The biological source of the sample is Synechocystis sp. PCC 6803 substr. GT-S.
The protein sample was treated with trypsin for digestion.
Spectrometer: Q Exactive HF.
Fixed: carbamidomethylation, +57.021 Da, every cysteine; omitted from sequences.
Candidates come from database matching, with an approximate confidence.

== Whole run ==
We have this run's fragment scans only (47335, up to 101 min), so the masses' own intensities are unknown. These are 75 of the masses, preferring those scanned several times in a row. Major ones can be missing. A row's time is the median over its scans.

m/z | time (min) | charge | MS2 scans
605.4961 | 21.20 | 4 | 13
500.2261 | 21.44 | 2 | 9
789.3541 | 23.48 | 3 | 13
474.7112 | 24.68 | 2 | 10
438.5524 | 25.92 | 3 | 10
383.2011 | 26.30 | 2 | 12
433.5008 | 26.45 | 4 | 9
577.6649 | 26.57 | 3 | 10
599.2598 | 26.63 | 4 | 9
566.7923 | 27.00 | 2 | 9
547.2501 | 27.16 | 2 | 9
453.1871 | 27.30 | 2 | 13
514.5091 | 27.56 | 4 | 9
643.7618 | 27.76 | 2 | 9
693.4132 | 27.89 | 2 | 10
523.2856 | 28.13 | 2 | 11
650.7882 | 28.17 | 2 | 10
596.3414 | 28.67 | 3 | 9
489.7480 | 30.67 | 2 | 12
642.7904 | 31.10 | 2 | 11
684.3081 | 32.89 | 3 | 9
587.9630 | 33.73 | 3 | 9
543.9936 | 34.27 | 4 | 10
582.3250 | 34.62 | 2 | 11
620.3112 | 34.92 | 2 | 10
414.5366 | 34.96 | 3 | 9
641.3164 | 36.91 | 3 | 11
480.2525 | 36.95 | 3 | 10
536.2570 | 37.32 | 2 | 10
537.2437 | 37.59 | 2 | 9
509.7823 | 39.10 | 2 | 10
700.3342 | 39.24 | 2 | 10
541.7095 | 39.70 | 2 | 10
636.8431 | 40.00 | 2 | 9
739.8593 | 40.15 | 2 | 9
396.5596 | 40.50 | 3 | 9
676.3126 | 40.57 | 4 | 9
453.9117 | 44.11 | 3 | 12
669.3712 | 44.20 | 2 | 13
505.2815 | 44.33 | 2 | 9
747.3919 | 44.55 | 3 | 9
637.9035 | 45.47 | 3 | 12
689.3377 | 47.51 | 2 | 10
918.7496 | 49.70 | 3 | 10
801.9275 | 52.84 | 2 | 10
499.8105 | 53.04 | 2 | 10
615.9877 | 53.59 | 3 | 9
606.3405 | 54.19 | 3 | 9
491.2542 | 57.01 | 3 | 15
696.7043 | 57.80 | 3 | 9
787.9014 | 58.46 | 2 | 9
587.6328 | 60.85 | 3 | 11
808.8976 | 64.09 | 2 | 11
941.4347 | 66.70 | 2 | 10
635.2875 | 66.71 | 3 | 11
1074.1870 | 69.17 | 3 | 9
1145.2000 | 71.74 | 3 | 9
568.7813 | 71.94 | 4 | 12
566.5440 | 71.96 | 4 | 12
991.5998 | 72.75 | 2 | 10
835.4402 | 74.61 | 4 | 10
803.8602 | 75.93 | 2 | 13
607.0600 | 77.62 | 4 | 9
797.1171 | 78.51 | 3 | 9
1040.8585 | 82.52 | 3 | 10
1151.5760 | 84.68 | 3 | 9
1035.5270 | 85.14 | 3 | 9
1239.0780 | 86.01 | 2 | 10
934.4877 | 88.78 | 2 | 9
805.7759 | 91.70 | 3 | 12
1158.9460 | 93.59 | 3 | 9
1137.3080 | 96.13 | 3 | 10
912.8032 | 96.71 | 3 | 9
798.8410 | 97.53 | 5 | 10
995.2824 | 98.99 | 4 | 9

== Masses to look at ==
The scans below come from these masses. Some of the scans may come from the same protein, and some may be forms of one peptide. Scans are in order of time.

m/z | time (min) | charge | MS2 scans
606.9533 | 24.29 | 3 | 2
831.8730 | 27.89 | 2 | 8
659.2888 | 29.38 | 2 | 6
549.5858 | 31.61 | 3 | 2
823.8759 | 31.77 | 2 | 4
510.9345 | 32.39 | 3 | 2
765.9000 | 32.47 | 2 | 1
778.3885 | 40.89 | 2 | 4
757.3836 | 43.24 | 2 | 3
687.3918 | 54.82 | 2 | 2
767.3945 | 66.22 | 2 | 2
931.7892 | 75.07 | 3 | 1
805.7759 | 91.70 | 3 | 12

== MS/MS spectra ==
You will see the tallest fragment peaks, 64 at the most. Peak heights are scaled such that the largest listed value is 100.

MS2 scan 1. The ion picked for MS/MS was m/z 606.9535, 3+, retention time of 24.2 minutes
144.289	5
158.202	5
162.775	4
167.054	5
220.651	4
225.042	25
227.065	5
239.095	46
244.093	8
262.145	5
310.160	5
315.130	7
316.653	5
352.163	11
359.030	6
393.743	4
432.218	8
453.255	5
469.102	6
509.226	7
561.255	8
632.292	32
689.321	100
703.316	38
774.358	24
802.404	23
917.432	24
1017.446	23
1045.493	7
Fragment annotation: 432.218 (y3 +QER), 316.653 (y5++ +AE), 689.321 (y6 +G), 802.404 (y7 +L), 917.432 (y8 +D), 1045.493 (y9 +Q), 703.316 (b6), 352.163 (b6++), 774.358 (b7 +A), 1017.446 (b9 +QD), 509.226 (b9++), 244.093 (QD internal), 315.130 (AQD internal)
Best candidate: RM[Oxidation]QEAAAQDLGAEQER (near certain, 99%)
From: ATP synthase subunit b (atpF, P27181)

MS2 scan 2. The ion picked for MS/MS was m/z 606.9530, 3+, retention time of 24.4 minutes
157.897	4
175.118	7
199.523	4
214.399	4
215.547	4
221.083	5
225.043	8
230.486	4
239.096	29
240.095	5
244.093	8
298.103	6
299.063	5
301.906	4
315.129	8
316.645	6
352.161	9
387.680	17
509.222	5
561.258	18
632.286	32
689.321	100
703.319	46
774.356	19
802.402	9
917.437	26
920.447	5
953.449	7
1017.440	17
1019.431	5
The same precursor as scan 1 and at about the same time. Shared peaks include scan 1's b6, b6++, b7, b9, b9++, y6, y7 and y8.
Fragment annotation: 175.118 (y1 +R), 561.258 (y4 +EQE), 689.321 (y6 +GA), 802.402 (y7 +L), 917.437 (y8 +D), 632.286 (b5), 316.645 (b5++), 703.319 (b6 +A), 352.161 (b6++), 774.356 (b7 +A), 387.680 (b7++), 1017.440 (b9 +QD), 509.222 (b9++), 244.093 (QD internal), 315.129 (AQD internal)
Best candidate: RM[Oxidation]QEAAAQDLGAEQER (near certain, 99%)
From: ATP synthase subunit b (atpF, P27181)

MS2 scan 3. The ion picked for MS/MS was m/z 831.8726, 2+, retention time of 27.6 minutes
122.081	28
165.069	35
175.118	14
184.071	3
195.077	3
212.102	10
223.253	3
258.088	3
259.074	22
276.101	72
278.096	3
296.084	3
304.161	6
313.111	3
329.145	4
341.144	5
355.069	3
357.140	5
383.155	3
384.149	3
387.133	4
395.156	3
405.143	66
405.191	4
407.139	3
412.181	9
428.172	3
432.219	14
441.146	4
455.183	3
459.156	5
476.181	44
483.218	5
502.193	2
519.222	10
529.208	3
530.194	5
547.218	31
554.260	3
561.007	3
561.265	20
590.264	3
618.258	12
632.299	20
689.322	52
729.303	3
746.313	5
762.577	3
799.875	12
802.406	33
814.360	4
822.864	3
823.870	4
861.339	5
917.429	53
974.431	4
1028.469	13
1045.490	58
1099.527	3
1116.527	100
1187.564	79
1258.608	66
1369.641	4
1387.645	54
Compared with scan 2, this peptide measures about 156.11 Da lighter. Recurring here: that scan's y1, y4, y6, y7 and y8. Shifted by that mass: scan 2's b5 to 476.181 (b4 here), b6 to 547.218 (b5 here), b7 to 618.258 (b6 here), b9 to 861.339 (b8 here).
Fragment annotation: 175.118 (y1 +R), 304.161 (y2 +E), 432.219 (y3 +Q), 561.265 (y4 +E), 632.299 (y5 +A), 689.322 (y6 +G), 802.406 (y7 +L), 917.429 (y8 +D), 1045.490 (y9 +Q), 1116.527 (y10 +A), 1187.564 (y11 +A), 1258.608 (y12 +A), 1387.645 (y13 +E), 276.101 (b2 +M[Oxidation]Q), 405.143 (b3 +E), 476.181 (b4 +A), 547.218 (b5 +A), 618.258 (b6 +A), 746.313 (b7 +Q), 861.339 (b8 +D), 974.431 (b9 +L), 1028.469 (y9-NH3), 1369.641 (y13-H2O), 212.102 (b2-CH4SO), 258.088 (b2-H2O), 259.074 (b2-NH3), 341.144 (b3-CH4SO), 387.133 (b3-H2O), 412.181 (b4-CH4SO), 459.156 (b4-NH3), 483.218 (b5-CH4SO), 529.208 (b5-H2O), 530.194 (b5-NH3), 554.260 (b6-CH4SO), 519.222 (a5), 799.875 (parent-CH4SO++), 822.864 (parent-H2O++), 329.145 (QEA internal)
Best candidate: M[Oxidation]QEAAAQDLGAEQER (near certain, 99%)
From: ATP synthase subunit b (atpF, P27181)

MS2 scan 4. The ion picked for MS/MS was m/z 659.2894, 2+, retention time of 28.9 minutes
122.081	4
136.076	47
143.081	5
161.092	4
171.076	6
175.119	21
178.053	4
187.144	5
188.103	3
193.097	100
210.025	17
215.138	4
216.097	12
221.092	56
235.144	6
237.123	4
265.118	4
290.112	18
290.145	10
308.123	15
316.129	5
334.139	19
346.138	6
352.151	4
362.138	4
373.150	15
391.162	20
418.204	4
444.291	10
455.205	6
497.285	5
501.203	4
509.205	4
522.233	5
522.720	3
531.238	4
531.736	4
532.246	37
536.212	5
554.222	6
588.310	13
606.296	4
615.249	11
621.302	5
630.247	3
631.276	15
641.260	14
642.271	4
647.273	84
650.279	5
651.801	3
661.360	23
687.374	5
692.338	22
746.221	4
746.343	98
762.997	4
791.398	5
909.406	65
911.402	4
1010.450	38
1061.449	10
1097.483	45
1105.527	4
Fragment annotation: 175.119 (y1 +R), 290.145 (y2 +D), 418.204 (y3 +Q), 532.246 (y4 +N), 647.273 (y5 +D), 746.343 (y6 +V), 909.406 (y7 +Y), 455.205 (y7++), 1010.450 (y8 +T), 1097.483 (y9 +S), 221.092 (b2 +GY), 308.123 (b3 +S), 630.247 (y5-NH3), 290.112 (b3-H2O), 391.162 (b4-H2O), 554.222 (b5-H2O), 193.097 (a2), 650.279 (parent-H2O++), 237.123 (TY-CO internal), 265.118 (TY internal), 334.139 (YST-H2O internal), 352.151 (YST internal), 136.076 (immonium Y)
Best candidate: GYSTYVDNQDR (near certain, 99%)
From: Virginiamycin B lyase (sll0173, Q55557)

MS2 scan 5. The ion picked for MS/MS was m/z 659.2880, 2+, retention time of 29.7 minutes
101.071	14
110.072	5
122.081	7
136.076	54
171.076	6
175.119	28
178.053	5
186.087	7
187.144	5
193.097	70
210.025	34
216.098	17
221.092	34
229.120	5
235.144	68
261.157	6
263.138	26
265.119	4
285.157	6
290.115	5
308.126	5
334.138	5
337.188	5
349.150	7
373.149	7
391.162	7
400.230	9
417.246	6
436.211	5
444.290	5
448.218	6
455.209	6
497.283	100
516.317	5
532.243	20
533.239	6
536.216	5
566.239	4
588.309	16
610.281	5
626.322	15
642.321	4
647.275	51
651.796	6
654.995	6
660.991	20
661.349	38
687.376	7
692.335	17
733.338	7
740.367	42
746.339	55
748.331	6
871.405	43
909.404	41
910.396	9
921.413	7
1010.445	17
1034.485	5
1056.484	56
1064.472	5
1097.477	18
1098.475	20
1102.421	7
Same precursor as scan 4. Shared peaks include scan 4's y1, y4, y5, y6, y7, y7++, y8 and y9.
Fragment annotation: 175.119 (y1 +R), 532.243 (y4 +NQD), 647.275 (y5 +D), 746.339 (y6 +V), 909.404 (y7 +Y), 455.209 (y7++), 1010.445 (y8 +T), 1097.477 (y9 +S), 221.092 (b2 +GY), 308.126 (b3 +S), 290.115 (b3-H2O), 391.162 (b4-H2O), 193.097 (a2), 101.071 (immonium Q), 136.076 (immonium Y), 1098.475 (y9 isotope)
Best candidate: GYSTYVDNQDR (near certain, 99%)
From: Virginiamycin B lyase (sll0173, Q55557)

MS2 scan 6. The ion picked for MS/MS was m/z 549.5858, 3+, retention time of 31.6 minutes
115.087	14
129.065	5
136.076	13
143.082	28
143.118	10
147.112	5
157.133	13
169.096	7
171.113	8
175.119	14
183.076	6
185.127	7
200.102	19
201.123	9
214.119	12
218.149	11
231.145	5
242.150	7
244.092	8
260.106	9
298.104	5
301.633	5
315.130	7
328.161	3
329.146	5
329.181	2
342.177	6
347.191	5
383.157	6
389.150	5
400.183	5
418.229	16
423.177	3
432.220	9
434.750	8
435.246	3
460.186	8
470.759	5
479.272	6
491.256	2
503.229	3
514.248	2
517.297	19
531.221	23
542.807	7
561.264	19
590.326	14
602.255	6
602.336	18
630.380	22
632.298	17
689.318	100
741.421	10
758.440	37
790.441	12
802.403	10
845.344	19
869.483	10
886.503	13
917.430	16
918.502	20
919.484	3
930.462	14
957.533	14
Against scan 3, this peptide measures about 16.00 Da lighter. The peaks in common include scan 3's y1, y3, y4, y5, y6, y7 and y8. Moved by the same mass: that scan's b2 to 260.106, b3 to 389.150, b4 to 460.186, b5 to 531.221, b6 to 602.255.
Fragment annotation: 175.119 (y1 +R), 432.220 (y3 +QE), 561.264 (y4 +E), 632.298 (y5 +A), 689.318 (y6 +G), 802.403 (y7 +L), 917.430 (y8 +D), 260.106 (b2 +MQ), 389.150 (b3 +E), 460.186 (b4 +A), 531.221 (b5 +A), 602.255 (b6 +A), 845.344 (b8 +QD), 514.248 (y9-H2O++), 503.229 (a5), 214.119 (AAA internal), 242.150 (LGA internal), 315.130 (AQD internal), 329.146 (QEA internal), 342.177 (AAAQ internal), 400.183 (QEAA internal)
Best candidate: MQEAAAQDLGAEQER (near certain, 99%)
From: ATP synthase subunit b (atpF, P27181)

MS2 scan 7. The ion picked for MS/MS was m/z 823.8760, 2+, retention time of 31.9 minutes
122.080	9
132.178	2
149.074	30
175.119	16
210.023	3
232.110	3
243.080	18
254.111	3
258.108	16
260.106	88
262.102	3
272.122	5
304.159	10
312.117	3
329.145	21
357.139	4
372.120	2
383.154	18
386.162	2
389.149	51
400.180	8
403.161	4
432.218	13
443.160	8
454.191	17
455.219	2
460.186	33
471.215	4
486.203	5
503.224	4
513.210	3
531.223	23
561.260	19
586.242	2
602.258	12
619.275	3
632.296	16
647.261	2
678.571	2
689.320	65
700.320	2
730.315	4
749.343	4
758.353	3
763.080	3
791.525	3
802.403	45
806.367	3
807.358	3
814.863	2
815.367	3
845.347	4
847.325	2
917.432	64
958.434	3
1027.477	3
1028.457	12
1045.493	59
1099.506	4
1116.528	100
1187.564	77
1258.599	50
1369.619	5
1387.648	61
Same neutral mass as scan 6, in a different charge state and at about the same time. The peaks in common include scan 6's b8, y1, y3, y4, y5, y6, y7 and y8.
Fragment annotation: 175.119 (y1 +R), 304.159 (y2 +E), 432.218 (y3 +Q), 561.260 (y4 +E), 632.296 (y5 +A), 689.320 (y6 +G), 802.403 (y7 +L), 917.432 (y8 +D), 1045.493 (y9 +Q), 1116.528 (y10 +A), 1187.564 (y11 +A), 1258.599 (y12 +A), 1387.648 (y13 +E), 758.353 (y14++ +Q), 260.106 (b2 +MQ), 389.149 (b3 +E), 460.186 (b4 +A), 531.223 (b5 +A), 602.258 (b6 +A), 730.315 (b7 +Q), 845.347 (b8 +D), 958.434 (b9 +L), 1027.477 (y9-H2O), 1028.457 (y9-NH3), 1099.506 (y10-NH3), 1369.619 (y13-H2O), 749.343 (y14-H2O++), 243.080 (b2-NH3), 372.120 (b3-NH3), 443.160 (b4-NH3), 513.210 (b5-H2O), 232.110 (a2), 814.863 (parent-H2O++), 815.367 (parent-NH3++), 254.111 (EAA-H2O internal), 258.108 (QE internal), 272.122 (EAA internal), 329.145 (QEA internal), 400.180 (QEAA internal)
Best candidate: MQEAAAQDLGAEQER (near certain, 99%)
From: ATP synthase subunit b (atpF, P27181)

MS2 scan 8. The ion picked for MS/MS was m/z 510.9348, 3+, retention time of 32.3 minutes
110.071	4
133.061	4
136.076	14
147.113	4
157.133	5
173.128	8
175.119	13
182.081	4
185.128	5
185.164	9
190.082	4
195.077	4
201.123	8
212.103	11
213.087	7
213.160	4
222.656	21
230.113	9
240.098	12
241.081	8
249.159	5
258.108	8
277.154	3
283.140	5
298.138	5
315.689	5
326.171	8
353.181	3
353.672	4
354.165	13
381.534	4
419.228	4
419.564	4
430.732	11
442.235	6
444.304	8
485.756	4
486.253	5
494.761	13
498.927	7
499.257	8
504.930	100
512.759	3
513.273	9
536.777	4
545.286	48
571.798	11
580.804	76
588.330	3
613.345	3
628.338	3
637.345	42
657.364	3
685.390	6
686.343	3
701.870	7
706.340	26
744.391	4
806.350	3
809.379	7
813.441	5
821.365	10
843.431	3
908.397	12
Fragment annotation: 175.119 (y1 +R), 444.304 (y3 +LR), 222.656 (y3++), 315.689 (y5++ +AD), 430.732 (y7++ +TE), 494.761 (y8++ +Q), 545.286 (y9++ +T), 580.804 (y10++ +A), 637.345 (y11++ +I), 701.870 (y12++ +E), 258.108 (b2 +QE), 613.345 (y5-NH3), 843.431 (y7-NH3), 485.756 (y8-H2O++), 486.253 (y8-NH3++), 536.777 (y9-NH3++), 571.798 (y10-H2O++), 628.338 (y11-H2O++), 240.098 (b2-H2O), 241.081 (b2-NH3), 353.181 (b3-H2O), 354.165 (b3-NH3), 230.113 (a2), 504.930 (parent-H2O+++), 157.133 (IA-CO internal), 185.128 (IA internal)
Best candidate: QEIATQTEADLRR (near certain, 99%)
From: ATP synthase subunit b (atpF, P27181)

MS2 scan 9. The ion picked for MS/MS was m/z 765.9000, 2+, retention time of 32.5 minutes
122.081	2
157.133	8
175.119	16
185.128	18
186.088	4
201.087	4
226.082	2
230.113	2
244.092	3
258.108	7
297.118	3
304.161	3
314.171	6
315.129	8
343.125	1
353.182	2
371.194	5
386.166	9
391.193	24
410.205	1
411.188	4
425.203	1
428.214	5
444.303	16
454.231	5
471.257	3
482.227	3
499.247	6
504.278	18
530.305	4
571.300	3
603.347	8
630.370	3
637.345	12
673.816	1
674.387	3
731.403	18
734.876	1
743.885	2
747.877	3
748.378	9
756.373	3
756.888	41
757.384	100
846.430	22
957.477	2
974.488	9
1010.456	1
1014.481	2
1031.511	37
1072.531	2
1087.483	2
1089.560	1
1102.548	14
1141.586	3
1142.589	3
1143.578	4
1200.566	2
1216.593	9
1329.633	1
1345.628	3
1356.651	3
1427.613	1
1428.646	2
The same neutral mass as scan 8, in a different charge state and at about the same time. Recurring here: scan 8's b2, y1, y3 and y11++.
Fragment annotation: 175.119 (y1 +R), 444.303 (y3 +LR), 630.370 (y5 +AD), 1089.560 (y9), 637.345 (y11++ +IA), 258.108 (b2 +QE), 371.194 (b3 +I), 1087.483 (b10), 1200.566 (b11 +L), 1356.651 (b12 +R), 1072.531 (y9-NH3), 1142.589 (y10-H2O), 1143.578 (y10-NH3), 353.182 (b3-H2O), 425.203 (b4-NH3), 230.113 (a2), 756.888 (parent-H2O++), 757.384 (parent-NH3++), 157.133 (IA-CO internal), 185.128 (IA internal), 201.087 (EA internal), 314.171 (EIA internal)
Best candidate: QEIATQTEADLRR (near certain, 99%)
From: ATP synthase subunit b (atpF, P27181)

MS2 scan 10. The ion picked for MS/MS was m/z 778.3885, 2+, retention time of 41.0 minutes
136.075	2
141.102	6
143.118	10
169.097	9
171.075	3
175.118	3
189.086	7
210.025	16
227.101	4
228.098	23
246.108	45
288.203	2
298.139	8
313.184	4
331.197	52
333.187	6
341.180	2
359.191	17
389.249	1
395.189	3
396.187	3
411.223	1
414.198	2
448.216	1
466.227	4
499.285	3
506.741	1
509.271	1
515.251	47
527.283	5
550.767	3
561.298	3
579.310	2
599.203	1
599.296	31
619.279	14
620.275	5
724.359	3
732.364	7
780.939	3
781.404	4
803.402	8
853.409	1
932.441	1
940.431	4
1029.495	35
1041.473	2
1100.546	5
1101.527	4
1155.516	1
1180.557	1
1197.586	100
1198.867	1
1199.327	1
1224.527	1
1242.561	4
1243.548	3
Fragment annotation: 175.118 (y1 +R), 333.187 (y3 +AS), 448.216 (y4 +D), 619.279 (y6 +GN), 732.364 (y7 +I), 803.402 (y8 +A), 932.441 (y9 +E), 1029.495 (y10 +P), 515.251 (y10++), 550.767 (y11++ +A), 1197.586 (y12 +P), 599.296 (y12++), 189.086 (b2 +TS), 246.108 (b3 +G), 359.191 (b4 +I), 527.283 (b6 +PA), 506.741 (y10-NH3++), 1180.557 (y12-NH3), 171.075 (b2-H2O), 228.098 (b3-H2O), 341.180 (b4-H2O), 509.271 (b6-H2O), 331.197 (a4), 499.285 (a6), 141.102 (PA-CO internal), 169.097 (PA internal), 227.101 (PE internal), 298.139 (APE internal), 395.189 (PAPE internal), 411.223 (PEAI internal), 466.227 (PAPEA internal), 579.310 (PAPEAI internal)
Best candidate: TSGIPAPEAIGNDASR (near certain, 99%)
From: Virginiamycin B lyase (sll0173, Q55557)

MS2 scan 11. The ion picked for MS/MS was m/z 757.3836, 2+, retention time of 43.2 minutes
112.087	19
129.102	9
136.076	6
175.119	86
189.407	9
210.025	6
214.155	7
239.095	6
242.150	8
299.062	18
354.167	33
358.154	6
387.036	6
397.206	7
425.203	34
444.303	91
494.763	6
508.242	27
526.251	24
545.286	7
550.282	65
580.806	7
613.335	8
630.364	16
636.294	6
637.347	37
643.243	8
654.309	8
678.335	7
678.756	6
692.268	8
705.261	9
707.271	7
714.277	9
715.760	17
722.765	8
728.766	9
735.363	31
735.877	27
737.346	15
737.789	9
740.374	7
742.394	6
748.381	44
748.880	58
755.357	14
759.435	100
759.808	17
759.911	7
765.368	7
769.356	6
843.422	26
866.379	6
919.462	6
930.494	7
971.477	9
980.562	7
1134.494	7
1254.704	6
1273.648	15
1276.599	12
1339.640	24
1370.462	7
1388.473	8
Against scan 8, the neutral mass is about 17.03 Da lighter. Recurring here: scan 8's y1, y3, y8++, y9++, y10++ and y11++.
Fragment annotation: 175.119 (y1 +R), 444.303 (y3 +LR), 630.364 (y5 +AD), 494.763 (y8++ +QTE), 545.286 (y9++ +T), 580.806 (y10++ +A), 637.347 (y11++ +I), 354.167 (b3 +[Gln->pyro-Glu]-QEI), 425.203 (b4 +A), 526.251 (b5 +T), 654.309 (b6 +Q), 755.357 (b7 +T), 1339.640 (b12), 508.242 (b5-H2O), 636.294 (b6-H2O), 737.346 (b7-H2O), 397.206 (a4), 748.381 (parent-H2O++), 112.087 (immonium R-NH3), 748.880 (parent-H2O++ isotope)
Best candidate: [Gln->pyro-Glu]-QEIATQTEADLRR (near certain, 99%)
From: ATP synthase subunit b (atpF, P27181)

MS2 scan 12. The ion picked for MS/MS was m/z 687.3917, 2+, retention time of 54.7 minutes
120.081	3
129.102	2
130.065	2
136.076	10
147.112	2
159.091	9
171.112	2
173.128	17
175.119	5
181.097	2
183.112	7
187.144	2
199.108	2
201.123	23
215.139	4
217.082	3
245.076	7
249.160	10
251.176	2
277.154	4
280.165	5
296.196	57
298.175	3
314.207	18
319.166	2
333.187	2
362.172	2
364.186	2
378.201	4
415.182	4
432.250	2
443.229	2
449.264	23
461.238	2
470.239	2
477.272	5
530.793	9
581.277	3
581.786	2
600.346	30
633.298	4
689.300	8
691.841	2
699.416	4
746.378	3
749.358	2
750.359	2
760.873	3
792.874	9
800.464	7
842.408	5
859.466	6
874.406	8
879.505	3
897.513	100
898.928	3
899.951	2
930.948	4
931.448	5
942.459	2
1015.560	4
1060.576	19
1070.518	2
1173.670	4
Fragment annotation: 175.119 (y1 +R), 333.187 (y3 +GT), 600.346 (y6 +PGI), 699.416 (y7 +V), 800.464 (y8 +T), 897.513 (y9 +P), 449.264 (y9++), 1060.576 (y10 +Y), 530.793 (y10++), 1173.670 (y11 +I), 201.123 (b2 +VT), 314.207 (b3 +I), 477.272 (b4 +Y), 879.505 (y9-H2O), 183.112 (b2-H2O), 296.196 (b3-H2O), 173.128 (a2), 171.112 (GI internal), 181.097 (PT-H2O internal), 187.144 (TI-CO internal), 199.108 (PT internal), 215.139 (TI internal), 249.160 (IY-CO internal), 277.154 (IY internal), 280.165 (PTV-H2O internal), 298.175 (PTV internal), 362.172 (YPT internal), 378.201 (TIY internal), 461.238 (YPTV internal), 136.076 (immonium Y)
Best candidate: VTIYPTVPGIGTR (near certain, 99%)
From: Virginiamycin B lyase (sll0173, Q55557)

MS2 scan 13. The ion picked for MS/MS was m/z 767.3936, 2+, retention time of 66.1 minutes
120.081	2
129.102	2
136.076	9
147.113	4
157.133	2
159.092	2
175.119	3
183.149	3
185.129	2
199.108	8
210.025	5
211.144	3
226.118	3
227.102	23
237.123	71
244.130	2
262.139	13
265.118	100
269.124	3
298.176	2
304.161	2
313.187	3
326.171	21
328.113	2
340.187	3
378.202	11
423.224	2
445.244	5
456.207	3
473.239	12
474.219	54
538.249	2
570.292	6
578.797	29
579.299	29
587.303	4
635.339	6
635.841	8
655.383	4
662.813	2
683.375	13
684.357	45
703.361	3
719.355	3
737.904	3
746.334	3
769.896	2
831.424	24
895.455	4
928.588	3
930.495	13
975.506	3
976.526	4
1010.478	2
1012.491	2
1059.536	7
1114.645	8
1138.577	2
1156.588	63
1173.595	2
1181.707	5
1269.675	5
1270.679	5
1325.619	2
Fragment annotation: 147.113 (y1 +K), 262.139 (y2 +D), 474.219 (y4 +PD), 587.303 (y5 +I), 684.357 (y6 +P), 831.424 (y7 +F), 930.495 (y8 +V), 1059.536 (y9 +E), 1156.588 (y10 +P), 578.797 (y10++), 1269.675 (y11 +L), 635.339 (y11++), 265.118 (b2 +TY), 378.202 (b3 +L), 703.361 (b6 +PEV), 129.102 (y1-H2O), 244.130 (y2-H2O), 456.207 (y4-H2O), 1138.577 (y10-H2O), 237.123 (a2), 183.149 (LP-CO internal), 199.108 (PE-CO internal), 211.144 (LP internal), 227.102 (PE internal), 326.171 (PEV internal), 328.113 (PDD internal), 340.187 (LPE internal), 423.224 (PIPD internal), 473.239 (PEVF internal), 538.249 (PIPDD internal), 570.292 (PEVFP internal), 683.375 (PEVFPI internal), 120.081 (immonium F), 136.076 (immonium Y), 579.299 (y10++ isotope), 635.841 (y11++ isotope), 1270.679 (y11 isotope)
Best candidate: TYLPEVFPIPDDK (near certain, 99%)
From: Virginiamycin B lyase (sll0173, Q55557)

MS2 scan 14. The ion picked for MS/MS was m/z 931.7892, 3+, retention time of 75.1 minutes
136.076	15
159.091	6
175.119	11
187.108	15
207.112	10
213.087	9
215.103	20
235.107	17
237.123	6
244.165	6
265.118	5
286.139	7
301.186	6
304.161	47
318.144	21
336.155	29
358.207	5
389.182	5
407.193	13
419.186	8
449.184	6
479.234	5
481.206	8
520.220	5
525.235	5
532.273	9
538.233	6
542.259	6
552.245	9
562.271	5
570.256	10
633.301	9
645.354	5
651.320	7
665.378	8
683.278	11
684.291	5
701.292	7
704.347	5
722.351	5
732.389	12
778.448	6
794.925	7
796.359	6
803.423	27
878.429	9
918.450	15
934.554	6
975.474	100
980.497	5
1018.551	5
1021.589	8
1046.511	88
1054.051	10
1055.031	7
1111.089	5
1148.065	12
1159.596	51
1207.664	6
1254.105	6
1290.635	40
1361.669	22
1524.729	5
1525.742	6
Fragment annotation: 244.165 (y2 +PK), 358.207 (y3 +N), 665.378 (y6 +GHL), 778.448 (y7 +I), 934.554 (y9 +GV), 1021.589 (y10 +S), 1207.664 (y11 +W), 1148.065 (y21++), 1254.105 (y23++ +PD), 215.103 (b2 +DV), 286.139 (b3 +A), 187.108 (a2), 159.091 (immonium W)
Best candidate: DVAPDPDGSVWFNGQWSGVIGHLNPK via the M+1 peak (very likely, 90%)
From: Virginiamycin B lyase (sll0173, Q55557)

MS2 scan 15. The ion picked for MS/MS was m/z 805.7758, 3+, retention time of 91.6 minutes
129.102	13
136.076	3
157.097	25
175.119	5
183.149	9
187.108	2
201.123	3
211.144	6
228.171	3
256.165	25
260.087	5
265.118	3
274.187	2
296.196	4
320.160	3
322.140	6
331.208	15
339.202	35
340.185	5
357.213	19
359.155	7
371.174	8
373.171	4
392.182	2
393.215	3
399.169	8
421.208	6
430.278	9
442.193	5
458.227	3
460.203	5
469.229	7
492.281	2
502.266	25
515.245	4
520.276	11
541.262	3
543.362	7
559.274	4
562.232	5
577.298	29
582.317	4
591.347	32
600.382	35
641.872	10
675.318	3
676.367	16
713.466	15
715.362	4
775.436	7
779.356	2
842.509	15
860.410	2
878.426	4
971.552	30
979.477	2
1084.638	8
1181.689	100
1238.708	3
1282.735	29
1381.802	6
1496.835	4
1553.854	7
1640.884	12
Fragment annotation: no ion series assigned
Best candidate: unassigned

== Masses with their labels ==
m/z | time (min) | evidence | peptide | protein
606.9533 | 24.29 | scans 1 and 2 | RM[Oxidation]QEAAAQDLGAEQER | atpF
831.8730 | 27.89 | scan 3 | M[Oxidation]QEAAAQDLGAEQER | atpF
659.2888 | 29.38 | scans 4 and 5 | GYSTYVDNQDR | Virginiamycin B lyase (Q55557)
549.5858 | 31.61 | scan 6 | MQEAAAQDLGAEQER | atpF
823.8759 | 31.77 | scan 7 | MQEAAAQDLGAEQER | atpF
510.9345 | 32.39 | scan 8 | QEIATQTEADLRR | atpF
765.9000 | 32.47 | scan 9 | QEIATQTEADLRR | atpF
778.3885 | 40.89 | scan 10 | TSGIPAPEAIGNDASR | Virginiamycin B lyase (Q55557)
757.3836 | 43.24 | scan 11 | [Gln->pyro-Glu]-QEIATQTEADLRR | atpF
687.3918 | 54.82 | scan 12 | VTIYPTVPGIGTR | Virginiamycin B lyase (Q55557)
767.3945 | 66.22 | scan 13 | TYLPEVFPIPDDK | Virginiamycin B lyase (Q55557)
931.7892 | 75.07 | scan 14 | DVAPDPDGSVWFNGQWSGVIGHLNPK via the M+1 peak | Virginiamycin B lyase (Q55557)
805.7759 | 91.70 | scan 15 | not assigned | -

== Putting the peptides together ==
- Scans 1, 2, 3, 6, 7, 8, 9 and 11: 3 peptides of ATP synthase subunit b (atpF, P27181). These scans cover residues 108-135 of its 179 residues.
- Scans 4, 5, 10, 12, 13 and 14: 5 peptides of Virginiamycin B lyase (sll0173, Q55557). These scans cover residues 36-51, 54-92, 223-235 and 282-292 of its 352 residues.